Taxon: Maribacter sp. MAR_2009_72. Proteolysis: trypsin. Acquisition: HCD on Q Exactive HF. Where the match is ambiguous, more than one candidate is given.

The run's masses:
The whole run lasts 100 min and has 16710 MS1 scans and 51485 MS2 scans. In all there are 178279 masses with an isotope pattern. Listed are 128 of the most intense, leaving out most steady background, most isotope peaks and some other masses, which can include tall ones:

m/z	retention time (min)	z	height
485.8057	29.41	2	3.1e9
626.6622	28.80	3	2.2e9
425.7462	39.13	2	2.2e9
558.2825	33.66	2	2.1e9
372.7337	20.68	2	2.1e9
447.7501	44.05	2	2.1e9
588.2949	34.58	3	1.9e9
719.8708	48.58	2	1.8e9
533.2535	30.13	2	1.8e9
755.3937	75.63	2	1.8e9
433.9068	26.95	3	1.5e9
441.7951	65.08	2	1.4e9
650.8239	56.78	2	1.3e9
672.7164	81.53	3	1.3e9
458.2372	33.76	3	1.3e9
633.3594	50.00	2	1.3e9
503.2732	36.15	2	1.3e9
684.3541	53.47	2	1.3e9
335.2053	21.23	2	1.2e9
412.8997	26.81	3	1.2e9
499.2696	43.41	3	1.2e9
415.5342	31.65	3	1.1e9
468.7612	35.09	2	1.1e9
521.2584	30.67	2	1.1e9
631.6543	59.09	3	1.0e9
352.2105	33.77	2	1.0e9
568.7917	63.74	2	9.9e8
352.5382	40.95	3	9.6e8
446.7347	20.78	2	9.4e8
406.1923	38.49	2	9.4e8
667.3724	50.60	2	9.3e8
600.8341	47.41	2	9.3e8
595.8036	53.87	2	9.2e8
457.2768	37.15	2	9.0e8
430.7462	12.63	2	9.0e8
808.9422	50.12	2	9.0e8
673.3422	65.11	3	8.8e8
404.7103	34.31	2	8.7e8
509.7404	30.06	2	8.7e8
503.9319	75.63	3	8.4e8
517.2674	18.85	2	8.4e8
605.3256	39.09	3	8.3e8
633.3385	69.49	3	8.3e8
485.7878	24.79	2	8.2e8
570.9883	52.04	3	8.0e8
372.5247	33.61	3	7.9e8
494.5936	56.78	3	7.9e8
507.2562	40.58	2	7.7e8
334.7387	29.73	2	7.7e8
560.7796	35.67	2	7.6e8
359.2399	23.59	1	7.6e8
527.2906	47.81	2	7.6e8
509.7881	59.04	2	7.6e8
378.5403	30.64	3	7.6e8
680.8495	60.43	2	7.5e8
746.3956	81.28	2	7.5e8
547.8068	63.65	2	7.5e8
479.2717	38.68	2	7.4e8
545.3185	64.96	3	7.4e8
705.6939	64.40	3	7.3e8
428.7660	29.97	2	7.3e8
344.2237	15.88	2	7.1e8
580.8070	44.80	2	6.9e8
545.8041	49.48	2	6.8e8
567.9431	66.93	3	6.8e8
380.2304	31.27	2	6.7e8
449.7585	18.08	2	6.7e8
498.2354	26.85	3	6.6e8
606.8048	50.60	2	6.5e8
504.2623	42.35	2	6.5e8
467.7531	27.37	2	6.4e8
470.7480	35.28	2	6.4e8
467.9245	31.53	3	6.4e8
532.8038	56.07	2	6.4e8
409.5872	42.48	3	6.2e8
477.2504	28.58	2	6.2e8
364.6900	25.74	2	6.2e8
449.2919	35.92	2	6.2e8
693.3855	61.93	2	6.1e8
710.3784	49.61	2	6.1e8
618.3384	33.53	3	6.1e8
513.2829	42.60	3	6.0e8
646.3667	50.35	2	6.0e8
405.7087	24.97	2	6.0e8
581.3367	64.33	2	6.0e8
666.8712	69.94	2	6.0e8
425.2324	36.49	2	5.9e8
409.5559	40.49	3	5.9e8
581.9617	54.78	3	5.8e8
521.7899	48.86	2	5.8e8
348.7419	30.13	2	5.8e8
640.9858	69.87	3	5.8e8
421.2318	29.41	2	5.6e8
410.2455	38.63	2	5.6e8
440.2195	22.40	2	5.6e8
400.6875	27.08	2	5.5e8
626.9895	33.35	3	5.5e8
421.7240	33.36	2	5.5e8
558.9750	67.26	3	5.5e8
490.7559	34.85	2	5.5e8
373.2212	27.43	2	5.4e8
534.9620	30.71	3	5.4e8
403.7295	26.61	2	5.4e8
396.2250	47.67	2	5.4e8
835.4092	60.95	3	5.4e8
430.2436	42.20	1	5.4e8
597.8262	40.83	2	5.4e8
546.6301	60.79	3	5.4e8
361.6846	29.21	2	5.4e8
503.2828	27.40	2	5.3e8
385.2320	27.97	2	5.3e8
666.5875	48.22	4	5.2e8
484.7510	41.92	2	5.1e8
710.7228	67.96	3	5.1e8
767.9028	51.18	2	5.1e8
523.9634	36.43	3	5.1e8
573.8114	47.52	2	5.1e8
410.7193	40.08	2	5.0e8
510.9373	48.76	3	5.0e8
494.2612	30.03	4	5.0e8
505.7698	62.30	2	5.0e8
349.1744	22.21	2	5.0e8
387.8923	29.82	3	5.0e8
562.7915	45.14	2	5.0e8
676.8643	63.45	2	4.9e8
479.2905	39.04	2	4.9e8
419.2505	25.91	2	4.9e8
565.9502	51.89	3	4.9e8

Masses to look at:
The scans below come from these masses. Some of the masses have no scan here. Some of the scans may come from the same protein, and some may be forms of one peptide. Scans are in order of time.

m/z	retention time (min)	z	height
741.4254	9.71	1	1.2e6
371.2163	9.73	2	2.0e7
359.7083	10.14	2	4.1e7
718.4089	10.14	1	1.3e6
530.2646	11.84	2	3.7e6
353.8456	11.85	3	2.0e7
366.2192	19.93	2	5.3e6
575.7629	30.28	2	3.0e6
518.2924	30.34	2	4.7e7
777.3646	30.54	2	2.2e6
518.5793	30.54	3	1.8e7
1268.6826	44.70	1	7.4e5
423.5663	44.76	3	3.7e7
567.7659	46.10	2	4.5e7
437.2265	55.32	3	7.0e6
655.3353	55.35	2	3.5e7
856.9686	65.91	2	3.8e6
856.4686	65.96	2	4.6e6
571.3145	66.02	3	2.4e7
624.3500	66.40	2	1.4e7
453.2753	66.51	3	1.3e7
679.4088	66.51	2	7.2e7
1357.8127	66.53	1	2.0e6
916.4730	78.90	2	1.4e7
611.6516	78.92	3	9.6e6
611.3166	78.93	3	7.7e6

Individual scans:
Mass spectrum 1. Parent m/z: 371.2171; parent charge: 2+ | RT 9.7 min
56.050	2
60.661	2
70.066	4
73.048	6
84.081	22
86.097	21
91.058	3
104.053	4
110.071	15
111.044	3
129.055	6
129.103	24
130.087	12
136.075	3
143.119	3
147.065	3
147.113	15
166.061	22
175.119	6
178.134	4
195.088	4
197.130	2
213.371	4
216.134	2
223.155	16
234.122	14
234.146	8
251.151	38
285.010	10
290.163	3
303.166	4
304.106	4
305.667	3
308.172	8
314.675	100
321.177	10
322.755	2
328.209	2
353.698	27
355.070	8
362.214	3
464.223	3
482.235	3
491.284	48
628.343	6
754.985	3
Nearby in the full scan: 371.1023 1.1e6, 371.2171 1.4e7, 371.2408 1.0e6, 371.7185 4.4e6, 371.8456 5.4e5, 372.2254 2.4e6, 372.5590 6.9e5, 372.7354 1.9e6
Fragment assignments:
| m/z | ion |
|---|---|
| 147.113 | y1 +K |
| 234.146 | y2 +S |
| 321.177 | y3 +S |
| 491.284 | y5 +GI |
| 628.343 | y6 +H |
| 314.675 | y6^2+ |
| 251.151 | b2 +LH |
| 308.172 | b3 +G |
| 129.103 | y1-H2O |
| 130.087 | y1-NH3 |
| 216.134 | y2-H2O |
| 303.166 | y3-H2O |
| 305.667 | y6-H2O^2+ |
| 290.163 | b3-H2O |
| 223.155 | a2 |
| 362.214 | prec-H2O^2+ |
| 195.088 | int(HG) |
| 84.081 | immonium K-NH3 |
| 86.097 | immonium L/I |
| 110.071 | immonium H |
Top candidate: LHGISSK - 99%
Source protein: argininosuccinate synthase (SAMN05192540_0694, A0A1H4K0Z5, Maribacter dokdonensis)

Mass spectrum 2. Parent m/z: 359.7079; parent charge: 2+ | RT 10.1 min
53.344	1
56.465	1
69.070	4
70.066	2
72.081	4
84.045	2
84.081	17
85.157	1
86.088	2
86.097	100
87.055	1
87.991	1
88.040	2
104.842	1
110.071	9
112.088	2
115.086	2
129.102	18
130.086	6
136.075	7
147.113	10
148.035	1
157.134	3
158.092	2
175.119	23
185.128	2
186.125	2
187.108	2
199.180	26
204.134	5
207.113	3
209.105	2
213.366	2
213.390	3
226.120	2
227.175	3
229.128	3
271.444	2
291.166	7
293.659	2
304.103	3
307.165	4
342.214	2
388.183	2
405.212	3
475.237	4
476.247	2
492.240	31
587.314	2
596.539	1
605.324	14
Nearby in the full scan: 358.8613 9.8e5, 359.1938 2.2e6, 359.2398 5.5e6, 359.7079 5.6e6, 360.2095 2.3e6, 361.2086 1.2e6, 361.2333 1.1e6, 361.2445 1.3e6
Fragment assignments:
| m/z | ion |
|---|---|
| 147.113 | y1 +K |
| 204.134 | y2 +G |
| 291.166 | y3 +S |
| 405.212 | y4 +N |
| 492.240 | y5 +S |
| 605.324 | y6 +L |
| 227.175 | b2 +IL |
| 129.102 | y1-H2O |
| 130.086 | y1-NH3 |
| 186.125 | y2-H2O |
| 187.108 | y2-NH3 |
| 388.183 | y4-NH3 |
| 587.314 | y6-H2O |
| 199.180 | a2 |
| 84.081 | immonium K-NH3 |
| 86.097 | immonium L/I |
| 87.055 | immonium N |
Top candidate: ILSNSGK - 98%
Source protein: argininosuccinate synthase (SAMN05192540_0694, A0A1H4K0Z5, Maribacter dokdonensis)

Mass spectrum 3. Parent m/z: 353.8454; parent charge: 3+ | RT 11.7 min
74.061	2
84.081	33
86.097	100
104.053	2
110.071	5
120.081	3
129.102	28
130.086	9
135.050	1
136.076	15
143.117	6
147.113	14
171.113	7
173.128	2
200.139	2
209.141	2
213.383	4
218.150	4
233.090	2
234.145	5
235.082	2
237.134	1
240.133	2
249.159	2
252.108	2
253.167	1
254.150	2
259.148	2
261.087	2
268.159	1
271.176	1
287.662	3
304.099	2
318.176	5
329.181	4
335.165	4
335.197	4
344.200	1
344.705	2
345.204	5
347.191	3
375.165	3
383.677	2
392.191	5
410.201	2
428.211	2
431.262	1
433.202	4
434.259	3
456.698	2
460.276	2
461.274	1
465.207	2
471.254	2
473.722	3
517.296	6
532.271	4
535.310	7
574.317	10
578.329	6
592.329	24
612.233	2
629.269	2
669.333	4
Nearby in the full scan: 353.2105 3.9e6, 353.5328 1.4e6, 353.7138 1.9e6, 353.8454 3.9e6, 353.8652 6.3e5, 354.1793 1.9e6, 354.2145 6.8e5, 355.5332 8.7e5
Fragment assignments:
| m/z | ion |
|---|---|
| 147.113 | y1 +K |
| 74.061 | y1^2+ |
| 433.202 | y4 +NGD |
| 532.271 | y5 +V |
| 669.333 | y6 +H |
| 335.165 | y6^2+ |
| 392.191 | y7^2+ +N |
| 473.722 | y8^2+ +Y |
| 129.102 | y1-H2O |
| 130.086 | y1-NH3 |
| 383.677 | y7-NH3^2+ |
| 465.207 | y8-NH3^2+ |
| 259.148 | b2-H2O |
| 249.159 | a2 |
| 209.141 | int(HV-CO) |
| 237.134 | int(HV) |
| 252.108 | int(NH) |
| 84.081 | immonium K-NH3 |
| 86.097 | immonium L/I |
| 110.071 | immonium H |
| 136.076 | immonium Y |
Top candidate: IYNHVNGDK - 99%
Source protein: argininosuccinate synthase (SAMN05192540_0694, A0A1H4K0Z5, Maribacter dokdonensis)

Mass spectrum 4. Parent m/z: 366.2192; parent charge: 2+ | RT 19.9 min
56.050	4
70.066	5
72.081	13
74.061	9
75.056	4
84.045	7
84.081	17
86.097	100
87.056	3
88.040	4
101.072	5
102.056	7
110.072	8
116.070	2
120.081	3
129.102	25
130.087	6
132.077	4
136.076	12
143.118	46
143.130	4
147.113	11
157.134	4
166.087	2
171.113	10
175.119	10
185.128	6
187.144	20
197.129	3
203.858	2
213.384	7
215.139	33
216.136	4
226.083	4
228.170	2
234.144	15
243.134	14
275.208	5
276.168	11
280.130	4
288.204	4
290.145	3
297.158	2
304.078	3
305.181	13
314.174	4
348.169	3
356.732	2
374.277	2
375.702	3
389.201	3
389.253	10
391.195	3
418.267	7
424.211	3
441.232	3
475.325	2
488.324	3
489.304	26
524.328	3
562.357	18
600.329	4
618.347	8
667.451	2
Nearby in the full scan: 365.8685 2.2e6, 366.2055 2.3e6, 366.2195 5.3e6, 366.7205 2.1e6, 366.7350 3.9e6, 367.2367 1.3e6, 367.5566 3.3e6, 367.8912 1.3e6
Fragment assignments:
| m/z | ion |
|---|---|
| 147.113 | y1 +K |
| 234.144 | y2 +S |
| 305.181 | y3 +A |
| 418.267 | y4 +L |
| 489.304 | y5 +A |
| 618.347 | y6 +E |
| 243.134 | b2 +LE |
| 314.174 | b3 +A |
| 129.102 | y1-H2O |
| 130.087 | y1-NH3 |
| 216.136 | y2-H2O |
| 600.329 | y6-H2O |
| 215.139 | a2 |
| 157.134 | int(AL-CO) |
| 185.128 | int(AL) |
| 84.045 | immonium E-H2O |
| 84.081 | immonium K-NH3 |
| 86.097 | immonium L/I |
| 102.056 | immonium E |
Top candidate: LEALASK - 98%
Source protein: argininosuccinate synthase (SAMN05192540_0694, A0A1H4K0Z5, Maribacter dokdonensis)

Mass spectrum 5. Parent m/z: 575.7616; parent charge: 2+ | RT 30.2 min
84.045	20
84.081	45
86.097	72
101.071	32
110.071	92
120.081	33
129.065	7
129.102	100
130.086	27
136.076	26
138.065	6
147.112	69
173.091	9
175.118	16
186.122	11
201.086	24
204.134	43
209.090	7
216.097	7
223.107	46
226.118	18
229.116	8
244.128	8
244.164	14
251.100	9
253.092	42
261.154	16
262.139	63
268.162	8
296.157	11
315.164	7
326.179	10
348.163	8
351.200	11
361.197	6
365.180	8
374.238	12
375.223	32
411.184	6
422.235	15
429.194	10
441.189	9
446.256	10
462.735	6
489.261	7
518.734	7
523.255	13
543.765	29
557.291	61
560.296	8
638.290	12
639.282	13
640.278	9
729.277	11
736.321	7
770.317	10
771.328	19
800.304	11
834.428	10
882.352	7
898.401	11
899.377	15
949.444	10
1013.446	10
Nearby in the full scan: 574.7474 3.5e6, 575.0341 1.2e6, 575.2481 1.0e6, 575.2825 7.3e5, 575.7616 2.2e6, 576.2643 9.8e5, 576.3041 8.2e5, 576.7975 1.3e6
Fragment assignments:
| m/z | ion |
|---|---|
| 147.112 | y1 +K |
| 204.134 | y2 +G |
| 351.200 | y3 +F |
| 422.235 | y4 +A |
| 1013.446 | y9 |
| 253.092 | b2 +HD |
| 729.277 | b6 |
| 800.304 | b7 +A |
| 129.102 | y1-H2O |
| 130.086 | y1-NH3 |
| 186.122 | y2-H2O |
| 834.428 | y8-CH4SO |
| 348.163 | b3-H2O |
| 736.321 | b7-CH4SO |
| 84.081 | immonium K-NH3 |
| 86.097 | immonium L/I |
| 110.071 | immonium H |
| 120.081 | immonium F |
Top candidate: HDLM(+15.99)TDAFGK - 99%
Source protein: argininosuccinate synthase (SAMN05192540_0694, A0A1H4K0Z5, Maribacter dokdonensis)

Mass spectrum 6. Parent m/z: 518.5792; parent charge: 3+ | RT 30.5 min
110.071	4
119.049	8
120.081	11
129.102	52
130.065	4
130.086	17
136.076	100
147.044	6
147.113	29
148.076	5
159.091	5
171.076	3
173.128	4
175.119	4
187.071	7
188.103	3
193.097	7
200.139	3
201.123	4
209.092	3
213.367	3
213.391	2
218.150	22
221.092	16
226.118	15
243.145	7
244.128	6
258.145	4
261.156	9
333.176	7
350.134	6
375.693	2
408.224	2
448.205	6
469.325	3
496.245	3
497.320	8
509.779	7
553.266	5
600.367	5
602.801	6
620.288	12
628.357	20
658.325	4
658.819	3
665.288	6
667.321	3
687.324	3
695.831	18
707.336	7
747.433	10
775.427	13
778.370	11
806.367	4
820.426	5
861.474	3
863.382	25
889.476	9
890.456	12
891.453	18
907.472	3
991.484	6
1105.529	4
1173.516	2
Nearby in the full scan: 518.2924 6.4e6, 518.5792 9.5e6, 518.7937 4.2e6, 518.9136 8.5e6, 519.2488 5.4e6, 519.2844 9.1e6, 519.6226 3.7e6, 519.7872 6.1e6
Fragment assignments:
| m/z | ion |
|---|---|
| 147.113 | y1 +K |
| 218.150 | y2 +A |
| 333.176 | y3 +D |
| 448.205 | y4 +D |
| 620.288 | y6 +TA |
| 806.367 | y7 +W |
| 863.382 | y8 +G |
| 991.484 | y9 +K |
| 496.245 | y9^2+ |
| 1105.529 | y10 +N |
| 553.266 | y10^2+ |
| 602.801 | y11^2+ +V |
| 667.321 | y12^2+ +E |
| 695.831 | y13^2+ +G |
| 221.092 | b2 +YG |
| 350.134 | b3 +E |
| 129.102 | y1-H2O |
| 130.086 | y1-NH3 |
| 200.139 | y2-H2O |
| 201.123 | y2-NH3 |
| 687.324 | y13-NH3^2+ |
| 193.097 | a2 |
| 187.071 | int(GE) |
| 243.145 | int(NK) |
| 136.076 | immonium Y |
| 159.091 | immonium W |
Top candidate: YGEVNKGWTADDAK - 99%
Source protein: argininosuccinate synthase (SAMN05192540_0694, A0A1H4K0Z5, Maribacter dokdonensis)

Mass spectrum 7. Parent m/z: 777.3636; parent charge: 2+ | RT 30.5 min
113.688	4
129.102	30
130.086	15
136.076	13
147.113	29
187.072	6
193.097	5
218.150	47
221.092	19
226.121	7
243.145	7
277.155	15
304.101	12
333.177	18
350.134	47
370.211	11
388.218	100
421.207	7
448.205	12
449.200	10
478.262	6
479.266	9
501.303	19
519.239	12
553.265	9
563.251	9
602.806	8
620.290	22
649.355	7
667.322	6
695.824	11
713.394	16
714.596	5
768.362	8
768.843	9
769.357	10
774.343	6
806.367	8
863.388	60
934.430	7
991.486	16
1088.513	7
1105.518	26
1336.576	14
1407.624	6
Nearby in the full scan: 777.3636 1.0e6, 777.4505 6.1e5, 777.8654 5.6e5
The same neutral mass as scan 6, in a different charge state and at about the same time. The peaks in common include that scan's y7, y8, y9, y10, y10^2+, y11^2+, y12^2+ and y13^2+.
Fragment assignments:
| m/z | ion |
|---|---|
| 147.113 | y1 +K |
| 218.150 | y2 +A |
| 333.177 | y3 +D |
| 448.205 | y4 +D |
| 519.239 | y5 +A |
| 620.290 | y6 +T |
| 806.367 | y7 +W |
| 863.388 | y8 +G |
| 991.486 | y9 +K |
| 1105.518 | y10 +N |
| 553.265 | y10^2+ |
| 602.806 | y11^2+ +V |
| 667.322 | y12^2+ +E |
| 695.824 | y13^2+ +G |
| 221.092 | b2 +YG |
| 350.134 | b3 +E |
| 449.200 | b4 +V |
| 563.251 | b5 +N |
| 934.430 | b8 +KGW |
| 1336.576 | b12 |
| 1407.624 | b13 +A |
| 129.102 | y1-H2O |
| 130.086 | y1-NH3 |
| 1088.513 | b10-H2O |
| 193.097 | a2 |
| 421.207 | a4 |
| 768.362 | prec-H2O^2+ |
| 768.843 | prec-NH3^2+ |
| 187.072 | int(GE) |
| 243.145 | int(NK) |
| 136.076 | immonium Y |
Top candidate: YGEVNKGWTADDAK - 99%
Source protein: argininosuccinate synthase (SAMN05192540_0694, A0A1H4K0Z5, Maribacter dokdonensis)

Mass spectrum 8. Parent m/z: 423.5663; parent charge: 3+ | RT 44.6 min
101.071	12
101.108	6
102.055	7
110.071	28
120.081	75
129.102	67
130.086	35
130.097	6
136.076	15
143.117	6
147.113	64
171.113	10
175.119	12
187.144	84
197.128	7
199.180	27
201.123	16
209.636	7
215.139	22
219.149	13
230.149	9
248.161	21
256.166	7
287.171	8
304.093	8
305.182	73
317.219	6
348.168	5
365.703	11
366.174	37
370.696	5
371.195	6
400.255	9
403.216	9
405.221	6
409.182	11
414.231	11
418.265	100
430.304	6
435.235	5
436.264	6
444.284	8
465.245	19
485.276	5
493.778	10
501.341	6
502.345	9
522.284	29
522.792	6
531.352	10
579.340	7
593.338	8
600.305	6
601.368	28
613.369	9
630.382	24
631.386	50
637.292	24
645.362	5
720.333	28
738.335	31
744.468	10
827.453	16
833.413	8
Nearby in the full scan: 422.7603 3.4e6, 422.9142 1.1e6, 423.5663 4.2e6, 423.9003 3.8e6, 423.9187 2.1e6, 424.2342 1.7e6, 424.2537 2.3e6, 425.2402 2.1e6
Fragment assignments:
| m/z | ion |
|---|---|
| 147.113 | y1 +K |
| 248.161 | y2 +T |
| 305.182 | y3 +G |
| 418.265 | y4 +I |
| 209.636 | y4^2+ |
| 531.352 | y5 +I |
| 366.174 | b3 +DIH |
| 465.245 | b4 +V |
| 637.292 | b6 +GD |
| 738.335 | b7 +T |
| 129.102 | y1-H2O |
| 130.086 | y1-NH3 |
| 230.149 | y2-H2O |
| 287.171 | y3-H2O |
| 400.255 | y4-H2O |
| 365.703 | y7-NH3^2+ |
| 348.168 | b3-H2O |
| 720.333 | b7-H2O |
| 833.413 | b8-H2O |
| 201.123 | a2 |
| 143.117 | int(IG-CO) |
| 171.113 | int(IG) |
| 187.144 | int(TI-CO) |
| 197.128 | int(TI-H2O) |
| 215.139 | int(TI) |
| 409.182 | int(HVGD) |
| 101.108 | immonium K |
| 110.071 | immonium H |
Top candidate: DIHVGDTIIGTK - 99%
Source protein: argininosuccinate synthase (SAMN05192540_0694, A0A1H4K0Z5, Maribacter dokdonensis)

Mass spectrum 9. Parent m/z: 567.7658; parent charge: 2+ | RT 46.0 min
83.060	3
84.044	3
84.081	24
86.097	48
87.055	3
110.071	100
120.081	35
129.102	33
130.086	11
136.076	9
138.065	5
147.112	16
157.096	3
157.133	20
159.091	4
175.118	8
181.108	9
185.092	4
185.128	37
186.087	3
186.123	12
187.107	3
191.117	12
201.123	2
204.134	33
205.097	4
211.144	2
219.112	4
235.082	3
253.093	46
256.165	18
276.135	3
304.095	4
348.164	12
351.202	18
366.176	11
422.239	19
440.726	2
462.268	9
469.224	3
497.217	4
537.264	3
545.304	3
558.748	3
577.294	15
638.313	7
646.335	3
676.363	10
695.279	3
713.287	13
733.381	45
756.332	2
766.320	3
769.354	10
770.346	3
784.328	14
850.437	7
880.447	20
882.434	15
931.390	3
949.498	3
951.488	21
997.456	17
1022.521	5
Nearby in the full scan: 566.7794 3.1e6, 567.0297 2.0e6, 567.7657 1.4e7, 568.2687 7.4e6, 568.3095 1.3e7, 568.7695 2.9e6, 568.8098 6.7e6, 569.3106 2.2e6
Relative to scan 5, the neutral mass is about 15.99 Da lighter. Recurring here: scan 5's b2, y1, y2, y3 and y4. Moved by the same mass: scan 5's b6 to 713.287, b7 to 784.328, y9 to 997.456.
Fragment assignments:
| m/z | ion |
|---|---|
| 147.112 | y1 +K |
| 204.134 | y2 +G |
| 351.202 | y3 +F |
| 422.239 | y4 +A |
| 537.264 | y5 +D |
| 638.313 | y6 +T |
| 769.354 | y7 +M |
| 882.434 | y8 +L |
| 997.456 | y9 +D |
| 253.093 | b2 +HD |
| 366.176 | b3 +L |
| 497.217 | b4 +M |
| 713.287 | b6 +TD |
| 784.328 | b7 +A |
| 931.390 | b8 +F |
| 129.102 | y1-H2O |
| 130.086 | y1-NH3 |
| 186.123 | y2-H2O |
| 187.107 | y2-NH3 |
| 235.082 | b2-H2O |
| 348.164 | b3-H2O |
| 695.279 | b6-H2O |
| 766.320 | b7-H2O |
| 469.224 | a4 |
| 756.332 | a7 |
| 191.117 | int(AF-CO) |
| 205.097 | int(FG) |
| 219.112 | int(AF) |
| 276.135 | int(AFG) |
| 84.081 | immonium K-NH3 |
| 86.097 | immonium L/I |
| 110.071 | immonium H |
| 120.081 | immonium F |
Top candidate: HDLMTDAFGK - 99%
Source protein: argininosuccinate synthase (SAMN05192540_0694, A0A1H4K0Z5, Maribacter dokdonensis)

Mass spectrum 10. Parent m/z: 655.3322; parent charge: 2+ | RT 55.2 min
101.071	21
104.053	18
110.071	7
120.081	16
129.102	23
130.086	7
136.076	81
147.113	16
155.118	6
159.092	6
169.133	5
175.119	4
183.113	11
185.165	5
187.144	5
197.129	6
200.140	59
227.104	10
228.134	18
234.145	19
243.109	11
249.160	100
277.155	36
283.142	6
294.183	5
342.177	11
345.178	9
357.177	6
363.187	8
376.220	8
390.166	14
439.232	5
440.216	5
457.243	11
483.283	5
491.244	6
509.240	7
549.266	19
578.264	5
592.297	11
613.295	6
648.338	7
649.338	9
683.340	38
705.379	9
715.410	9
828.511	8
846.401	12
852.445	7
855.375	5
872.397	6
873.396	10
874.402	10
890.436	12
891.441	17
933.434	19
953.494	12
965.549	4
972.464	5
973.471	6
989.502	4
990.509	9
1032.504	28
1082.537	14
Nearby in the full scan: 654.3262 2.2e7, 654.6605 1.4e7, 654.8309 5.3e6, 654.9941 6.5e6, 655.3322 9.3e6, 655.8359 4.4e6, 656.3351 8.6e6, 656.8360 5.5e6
Fragment assignments:
| m/z | ion |
|---|---|
| 147.113 | y1 +K |
| 376.220 | y3 +TQ |
| 491.244 | y4 +D |
| 592.297 | y5 +T |
| 705.379 | y6 +L |
| 852.445 | y7 +F |
| 953.494 | y8 +T |
| 1082.537 | y9 +E |
| 228.134 | b2 +NI |
| 357.177 | b3 +E |
| 129.102 | y1-H2O |
| 130.086 | y1-NH3 |
| 440.216 | b4-H2O |
| 200.140 | a2 |
| 101.071 | immonium Q |
| 120.081 | immonium F |
Top candidate: NIETFLTDTQK - 90% or YIVSYPEYFK isolated at M+1 - 5%
Source protein: argininosuccinate synthase (SAMN05192540_0694, A0A1H4K0Z5, Maribacter dokdonensis)
Probable co-eluting peptide: VGPNASSMQVVNQVWESK (3+), giving y2 234.145, y3 363.187, b5 439.232, y4 549.266, b7 613.295, y5 648.338, b9 872.397, y7 890.436, y8 989.502

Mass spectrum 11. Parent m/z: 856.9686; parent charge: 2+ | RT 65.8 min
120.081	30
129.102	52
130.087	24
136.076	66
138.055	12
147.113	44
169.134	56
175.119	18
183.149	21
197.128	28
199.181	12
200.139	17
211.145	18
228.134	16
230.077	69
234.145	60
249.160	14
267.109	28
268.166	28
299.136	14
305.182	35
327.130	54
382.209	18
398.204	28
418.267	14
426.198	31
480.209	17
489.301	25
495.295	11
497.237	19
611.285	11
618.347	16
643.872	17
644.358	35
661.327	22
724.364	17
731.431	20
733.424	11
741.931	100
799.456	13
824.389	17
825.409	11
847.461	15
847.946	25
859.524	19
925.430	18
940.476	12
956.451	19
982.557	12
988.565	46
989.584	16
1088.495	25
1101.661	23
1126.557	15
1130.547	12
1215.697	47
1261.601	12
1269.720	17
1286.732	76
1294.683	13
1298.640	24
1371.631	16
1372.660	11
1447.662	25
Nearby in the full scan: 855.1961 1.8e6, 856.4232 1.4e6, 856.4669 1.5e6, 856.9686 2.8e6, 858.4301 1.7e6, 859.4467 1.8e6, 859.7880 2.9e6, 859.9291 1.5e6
Fragment assignments:
| m/z | ion |
|---|---|
| 147.113 | y1 +K |
| 234.145 | y2 +S |
| 305.182 | y3 +A |
| 418.267 | y4 +L |
| 489.301 | y5 +A |
| 618.347 | y6 +E |
| 731.431 | y7 +L |
| 859.524 | y8 +K |
| 988.565 | y9 +E |
| 1101.661 | y10 +I |
| 1215.697 | y11 +N |
| 1286.732 | y12 +A |
| 643.872 | y12^2+ |
| 741.931 | y14^2+ +PV |
| 230.077 | b2 +DN |
| 327.130 | b3 +P |
| 426.198 | b4 +V |
| 497.237 | b5 +A |
| 611.285 | b6 +N |
| 724.364 | b7 +I |
| 129.102 | y1-H2O |
| 130.087 | y1-NH3 |
| 733.424 | y14-NH3^2+ |
| 480.209 | b5-NH3 |
| 299.136 | a3 |
| 398.204 | a4 |
| 847.461 | prec-H2O^2+ |
| 847.946 | prec-NH3^2+ |
| 169.134 | int(PV-CO) |
| 197.128 | int(PV) |
| 200.139 | int(NI-CO) |
| 228.134 | int(NI) |
| 268.166 | int(PVA) |
| 382.209 | int(NPVA) |
| 495.295 | int(PVANI) |
Top candidate: DNPVANIEKLEALASK isolated at M+1 - 99%
Source protein: argininosuccinate synthase (SAMN05192540_0694, A0A1H4K0Z5, Maribacter dokdonensis)

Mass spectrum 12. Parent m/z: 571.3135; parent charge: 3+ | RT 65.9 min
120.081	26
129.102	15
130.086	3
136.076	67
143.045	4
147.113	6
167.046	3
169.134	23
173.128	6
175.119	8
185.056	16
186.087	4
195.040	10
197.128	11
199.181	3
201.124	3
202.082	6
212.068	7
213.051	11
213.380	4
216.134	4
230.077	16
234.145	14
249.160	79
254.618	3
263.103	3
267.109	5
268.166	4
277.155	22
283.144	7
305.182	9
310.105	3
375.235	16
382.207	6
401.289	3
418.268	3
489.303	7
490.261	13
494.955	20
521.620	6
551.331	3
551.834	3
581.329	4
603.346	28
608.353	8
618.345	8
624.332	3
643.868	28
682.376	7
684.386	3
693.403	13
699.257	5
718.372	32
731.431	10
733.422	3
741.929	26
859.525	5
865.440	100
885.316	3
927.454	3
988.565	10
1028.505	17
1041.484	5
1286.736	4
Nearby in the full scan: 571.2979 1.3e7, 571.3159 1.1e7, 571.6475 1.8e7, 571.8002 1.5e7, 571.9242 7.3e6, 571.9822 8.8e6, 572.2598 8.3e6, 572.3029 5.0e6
Relative to scan 4, the neutral mass is about 980.49 Da heavier. The peaks in common include scan 4's y1, y2, y3, y4, y5 and y6.
Fragment assignments:
| m/z | ion |
|---|---|
| 147.113 | y1 +K |
| 234.145 | y2 +S |
| 305.182 | y3 +A |
| 418.268 | y4 +L |
| 489.303 | y5 +A |
| 618.345 | y6 +E |
| 731.431 | y7 +L |
| 859.525 | y8 +K |
| 988.565 | y9 +E |
| 551.331 | y10^2+ +I |
| 608.353 | y11^2+ +N |
| 1286.736 | y12 +A |
| 643.868 | y12^2+ |
| 693.403 | y13^2+ +V |
| 741.929 | y14^2+ +P |
| 494.955 | y14^3+ |
| 230.077 | b2 +DN |
| 129.102 | y1-H2O |
| 130.086 | y1-NH3 |
| 216.134 | y2-H2O |
| 201.124 | y4-NH3^2+ |
| 733.422 | y14-NH3^2+ |
| 212.068 | b2-H2O |
| 213.051 | b2-NH3 |
| 310.105 | b3-NH3 |
| 202.082 | a2 |
| 268.166 | int(PVA) |
| 382.207 | int(NPVA) |
| 624.332 | int(PVANIE) |
| 551.834 | y10^2+ 13C |
Top candidate: DNPVANIEKLEALASK - 99%
Source protein: argininosuccinate synthase (SAMN05192540_0694, A0A1H4K0Z5, Maribacter dokdonensis)
Probable co-eluting peptide: LYFDIDSIR (2+), giving y1 175.119, b2 277.155, y3 375.235, y4 490.261, y5 603.346, y6 718.372, y7 865.440, y8 1028.505

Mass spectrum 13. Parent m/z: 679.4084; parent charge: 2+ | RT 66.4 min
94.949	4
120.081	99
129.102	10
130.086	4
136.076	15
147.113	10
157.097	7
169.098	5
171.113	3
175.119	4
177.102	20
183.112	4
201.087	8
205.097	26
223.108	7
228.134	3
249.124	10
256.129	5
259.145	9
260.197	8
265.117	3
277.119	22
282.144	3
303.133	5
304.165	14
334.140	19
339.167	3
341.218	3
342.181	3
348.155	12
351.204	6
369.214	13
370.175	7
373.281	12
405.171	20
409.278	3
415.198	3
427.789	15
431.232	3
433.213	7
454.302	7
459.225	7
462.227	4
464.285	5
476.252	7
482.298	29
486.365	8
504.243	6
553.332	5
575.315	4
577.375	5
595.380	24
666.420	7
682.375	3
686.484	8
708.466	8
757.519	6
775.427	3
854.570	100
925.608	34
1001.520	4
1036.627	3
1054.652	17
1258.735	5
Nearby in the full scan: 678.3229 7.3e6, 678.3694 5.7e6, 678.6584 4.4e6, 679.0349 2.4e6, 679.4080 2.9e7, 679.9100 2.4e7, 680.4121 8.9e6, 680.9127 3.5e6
Fragment assignments:
| m/z | ion |
|---|---|
| 147.113 | y1 +K |
| 260.197 | y2 +I |
| 373.281 | y3 +I |
| 486.365 | y4 +I |
| 686.484 | y6 +SL |
| 757.519 | y7 +A |
| 854.570 | y8 +P |
| 427.789 | y8^2+ |
| 925.608 | y9 +A |
| 1054.652 | y10 +E |
| 1258.735 | y12 +GF |
| 157.097 | b2 +VG |
| 304.165 | b3 +F |
| 504.243 | b5 +EA |
| 130.086 | y1-NH3 |
| 454.302 | y9-H2O^2+ |
| 415.198 | b4-H2O |
| 129.102 | a2 |
| 476.252 | a5 |
| 169.098 | int(AP) |
| 177.102 | int(GF-CO) |
| 201.087 | int(EA) |
| 205.097 | int(GF) |
| 249.124 | int(FE-CO) |
| 256.129 | int(PAS) |
| 277.119 | int(FE) |
| 334.140 | int(GFE) |
| 348.155 | int(FEA) |
| 369.214 | int(PASL) |
| 482.298 | int(PASLI) |
| 595.380 | int(PASLII) |
| 120.081 | immonium F |
Top candidate: VGFEAPASLIIIK - 99%
Source protein: argininosuccinate synthase (SAMN05192540_0694, A0A1H4K0Z5, Maribacter dokdonensis)
Probable co-eluting peptide: FDKISIGLASPESILAESR (3+), giving y1 175.119, y4 462.227, y5 575.315, y7 775.427, y9 1001.520

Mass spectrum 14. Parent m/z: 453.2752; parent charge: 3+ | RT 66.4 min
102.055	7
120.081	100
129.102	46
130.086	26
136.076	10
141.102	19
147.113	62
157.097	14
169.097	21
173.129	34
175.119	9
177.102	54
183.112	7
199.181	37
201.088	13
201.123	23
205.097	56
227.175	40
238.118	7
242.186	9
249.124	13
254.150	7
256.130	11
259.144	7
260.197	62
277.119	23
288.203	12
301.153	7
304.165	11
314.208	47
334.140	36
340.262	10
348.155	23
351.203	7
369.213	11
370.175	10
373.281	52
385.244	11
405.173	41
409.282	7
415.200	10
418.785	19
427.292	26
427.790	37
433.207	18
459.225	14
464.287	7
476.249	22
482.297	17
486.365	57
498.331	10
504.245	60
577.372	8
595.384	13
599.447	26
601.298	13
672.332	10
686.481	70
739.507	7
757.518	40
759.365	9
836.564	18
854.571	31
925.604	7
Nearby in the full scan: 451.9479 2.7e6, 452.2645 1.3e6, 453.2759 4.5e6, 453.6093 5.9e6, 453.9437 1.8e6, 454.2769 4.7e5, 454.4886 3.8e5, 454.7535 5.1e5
Same neutral mass as scan 13, in a different charge state and at about the same time. The peaks in common include scan 13's y2, y3, y4, y6, y7, y8, y8^2+ and y9.
Fragment assignments:
| m/z | ion |
|---|---|
| 147.113 | y1 +K |
| 260.197 | y2 +I |
| 373.281 | y3 +I |
| 486.365 | y4 +I |
| 599.447 | y5 +L |
| 686.481 | y6 +S |
| 757.518 | y7 +A |
| 854.571 | y8 +P |
| 427.790 | y8^2+ |
| 925.604 | y9 +A |
| 157.097 | b2 +VG |
| 304.165 | b3 +F |
| 433.207 | b4 +E |
| 504.245 | b5 +A |
| 601.298 | b6 +P |
| 672.332 | b7 +A |
| 759.365 | b8 +S |
| 130.086 | y1-NH3 |
| 242.186 | y2-H2O |
| 739.507 | y7-H2O |
| 836.564 | y8-H2O |
| 418.785 | y8-H2O^2+ |
| 415.200 | b4-H2O |
| 129.102 | a2 |
| 476.249 | a5 |
| 141.102 | int(AP-CO) |
| 169.097 | int(AP) |
| 173.129 | int(SL-CO) |
| 177.102 | int(GF-CO) |
| 183.112 | int(SL-H2O) |
| 199.181 | int(LI-CO) |
| 201.088 | int(EA) |
| 201.123 | int(SL) |
| 205.097 | int(GF) |
| 227.175 | int(LI) |
| 238.118 | int(PAS-H2O) |
| 249.124 | int(FE-CO) |
| 256.130 | int(PAS) |
| 277.119 | int(FE) |
| 314.208 | int(SLI) |
| 334.140 | int(GFE) |
| 340.262 | int(LII) |
| 348.155 | int(FEA) |
| 369.213 | int(PASL) |
| 385.244 | int(ASLI) |
| 405.173 | int(GFEA) |
| 427.292 | int(SLII) |
| 482.297 | int(PASLI) |
| 595.384 | int(PASLII) |
| 102.055 | immonium E |
| 120.081 | immonium F |
Top candidate: VGFEAPASLIIIK - 99%
Source protein: argininosuccinate synthase (SAMN05192540_0694, A0A1H4K0Z5, Maribacter dokdonensis)

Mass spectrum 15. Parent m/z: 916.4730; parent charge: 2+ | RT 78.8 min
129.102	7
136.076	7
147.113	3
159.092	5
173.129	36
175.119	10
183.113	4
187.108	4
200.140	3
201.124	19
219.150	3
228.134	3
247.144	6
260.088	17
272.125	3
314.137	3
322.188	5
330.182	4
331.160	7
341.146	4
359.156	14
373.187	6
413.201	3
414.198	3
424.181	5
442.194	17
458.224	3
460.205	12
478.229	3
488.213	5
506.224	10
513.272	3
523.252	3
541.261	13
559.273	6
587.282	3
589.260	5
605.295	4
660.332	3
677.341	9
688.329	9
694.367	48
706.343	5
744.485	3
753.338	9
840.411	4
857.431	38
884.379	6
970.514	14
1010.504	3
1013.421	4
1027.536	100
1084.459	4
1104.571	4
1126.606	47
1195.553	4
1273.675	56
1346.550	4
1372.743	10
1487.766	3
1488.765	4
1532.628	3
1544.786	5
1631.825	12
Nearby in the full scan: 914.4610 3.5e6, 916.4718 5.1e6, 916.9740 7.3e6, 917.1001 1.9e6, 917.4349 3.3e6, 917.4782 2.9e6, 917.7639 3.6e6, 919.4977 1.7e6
Fragment assignments:
| m/z | ion |
|---|---|
| 175.119 | y1 +R |
| 322.188 | y2 +F |
| 694.367 | y5 +PFQ |
| 857.431 | y6 +Y |
| 970.514 | y7 +L |
| 1027.536 | y8 +G |
| 1126.606 | y9 +V |
| 1273.675 | y10 +F |
| 1372.743 | y11 +V |
| 1487.766 | y12 +D |
| 1544.786 | y13 +G |
| 1631.825 | y14 +S |
| 201.124 | b2 +TV |
| 460.205 | b5 +SGD |
| 559.273 | b6 +V |
| 706.343 | b7 +F |
| 677.341 | y5-NH3 |
| 840.411 | y6-NH3 |
| 1010.504 | y8-NH3 |
| 183.113 | b2-H2O |
| 442.194 | b5-H2O |
| 541.261 | b6-H2O |
| 688.329 | b7-H2O |
| 173.129 | a2 |
| 187.108 | int(VS) |
| 219.150 | int(VF-CO) |
| 247.144 | int(VF) |
| 260.088 | int(SGD) |
| 272.125 | int(GDV) |
| 359.156 | int(VSGD) |
| 373.187 | int(PFQ) |
| 136.076 | immonium Y |
| 1488.765 | y12 13C |
Top candidate: TVSGDVFVGLYPFQFR - 99%
Source protein: argininosuccinate synthase (SAMN05192540_0694, A0A1H4K0Z5, Maribacter dokdonensis)

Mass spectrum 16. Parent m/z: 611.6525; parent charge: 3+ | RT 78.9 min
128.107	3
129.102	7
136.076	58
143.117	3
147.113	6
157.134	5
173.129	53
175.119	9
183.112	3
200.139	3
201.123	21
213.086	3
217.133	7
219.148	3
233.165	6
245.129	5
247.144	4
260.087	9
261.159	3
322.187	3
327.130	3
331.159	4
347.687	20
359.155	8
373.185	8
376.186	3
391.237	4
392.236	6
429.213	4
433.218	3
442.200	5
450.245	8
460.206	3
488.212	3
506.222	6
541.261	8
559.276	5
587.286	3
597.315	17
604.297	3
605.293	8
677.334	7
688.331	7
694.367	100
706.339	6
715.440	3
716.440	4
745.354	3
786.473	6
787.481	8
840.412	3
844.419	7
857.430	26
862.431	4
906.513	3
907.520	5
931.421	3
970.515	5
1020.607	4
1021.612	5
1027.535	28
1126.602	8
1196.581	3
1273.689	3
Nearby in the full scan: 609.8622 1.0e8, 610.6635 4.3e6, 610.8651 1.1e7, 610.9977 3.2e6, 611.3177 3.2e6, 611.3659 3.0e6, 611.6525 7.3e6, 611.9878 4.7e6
Fragment assignments:
| m/z | ion |
|---|---|
| 175.119 | y1 +R |
| 322.187 | y2 +F |
| 450.245 | y3 +Q |
| 597.315 | y4 +F |
| 694.367 | y5 +P |
| 347.687 | y5^2+ |
| 857.430 | y6 +Y |
| 970.515 | y7 +L |
| 1027.535 | y8 +G |
| 1126.602 | y9 +V |
| 201.123 | b2 +TV |
| 460.206 | b5 +SGD |
| 559.276 | b6 +V |
| 706.339 | b7 +F |
| 862.431 | b9 +VG |
| 433.218 | y3-NH3 |
| 677.334 | y5-NH3 |
| 183.112 | b2-H2O |
| 541.261 | b6-H2O |
| 688.331 | b7-H2O |
| 844.419 | b9-H2O |
| 173.129 | a2 |
| 217.133 | int(PF-CO) |
| 219.148 | int(VF-CO) |
| 245.129 | int(PF) |
| 247.144 | int(VF) |
| 260.087 | int(SGD) |
| 359.155 | int(VSGD) |
| 373.185 | int(PFQ) |
| 136.076 | immonium Y |
Top candidate: TVSGDVFVGLYPFQFR isolated at M+1 - 99%
Source protein: argininosuccinate synthase (SAMN05192540_0694, A0A1H4K0Z5, Maribacter dokdonensis)

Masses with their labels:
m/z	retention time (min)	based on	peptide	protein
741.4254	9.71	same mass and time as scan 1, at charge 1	LHGISSK	argininosuccinate synthase (A0A1H4K0Z5)
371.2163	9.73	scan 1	LHGISSK	argininosuccinate synthase (A0A1H4K0Z5)
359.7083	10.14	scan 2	ILSNSGK	argininosuccinate synthase (A0A1H4K0Z5)
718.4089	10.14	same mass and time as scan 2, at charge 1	ILSNSGK	argininosuccinate synthase (A0A1H4K0Z5)
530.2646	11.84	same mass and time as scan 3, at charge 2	IYNHVNGDK	argininosuccinate synthase (A0A1H4K0Z5)
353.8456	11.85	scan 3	IYNHVNGDK	argininosuccinate synthase (A0A1H4K0Z5)
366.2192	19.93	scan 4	LEALASK	argininosuccinate synthase (A0A1H4K0Z5)
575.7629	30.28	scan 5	HDLM(+15.99)TDAFGK	argininosuccinate synthase (A0A1H4K0Z5)
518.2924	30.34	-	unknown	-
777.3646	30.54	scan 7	YGEVNKGWTADDAK	argininosuccinate synthase (A0A1H4K0Z5)
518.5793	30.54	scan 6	YGEVNKGWTADDAK	argininosuccinate synthase (A0A1H4K0Z5)
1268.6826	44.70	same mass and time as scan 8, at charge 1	DIHVGDTIIGTK	argininosuccinate synthase (A0A1H4K0Z5)
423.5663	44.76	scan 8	DIHVGDTIIGTK	argininosuccinate synthase (A0A1H4K0Z5)
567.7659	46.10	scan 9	HDLMTDAFGK	argininosuccinate synthase (A0A1H4K0Z5)
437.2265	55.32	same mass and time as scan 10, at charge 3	NIETFLTDTQK	argininosuccinate synthase (A0A1H4K0Z5)
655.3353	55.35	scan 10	NIETFLTDTQK	argininosuccinate synthase (A0A1H4K0Z5)
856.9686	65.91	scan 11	DNPVANIEKLEALASK isolated at M+1	argininosuccinate synthase (A0A1H4K0Z5)
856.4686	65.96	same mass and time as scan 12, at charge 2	DNPVANIEKLEALASK	argininosuccinate synthase (A0A1H4K0Z5)
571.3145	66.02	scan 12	DNPVANIEKLEALASK	argininosuccinate synthase (A0A1H4K0Z5)
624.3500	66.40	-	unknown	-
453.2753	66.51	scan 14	VGFEAPASLIIIK	argininosuccinate synthase (A0A1H4K0Z5)
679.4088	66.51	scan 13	VGFEAPASLIIIK	argininosuccinate synthase (A0A1H4K0Z5)
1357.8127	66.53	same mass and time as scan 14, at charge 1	VGFEAPASLIIIK	argininosuccinate synthase (A0A1H4K0Z5)
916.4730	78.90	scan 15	TVSGDVFVGLYPFQFR	argininosuccinate synthase (A0A1H4K0Z5)
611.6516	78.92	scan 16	TVSGDVFVGLYPFQFR isolated at M+1	argininosuccinate synthase (A0A1H4K0Z5)
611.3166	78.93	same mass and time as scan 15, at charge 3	TVSGDVFVGLYPFQFR	argininosuccinate synthase (A0A1H4K0Z5)

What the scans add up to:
- Scans 1, 2, 3, 4, 5, 6, 7, 8, 9, 10, 11, 12, 13, 14, 15 and 16: 11 peptides of argininosuccinate synthase (SAMN05192540_0694, A0A1H4K0Z5, Maribacter dokdonensis). These scans cover residues 230-245, 251-262, 265-277, 318-375 and 380-395 of its 395 residues.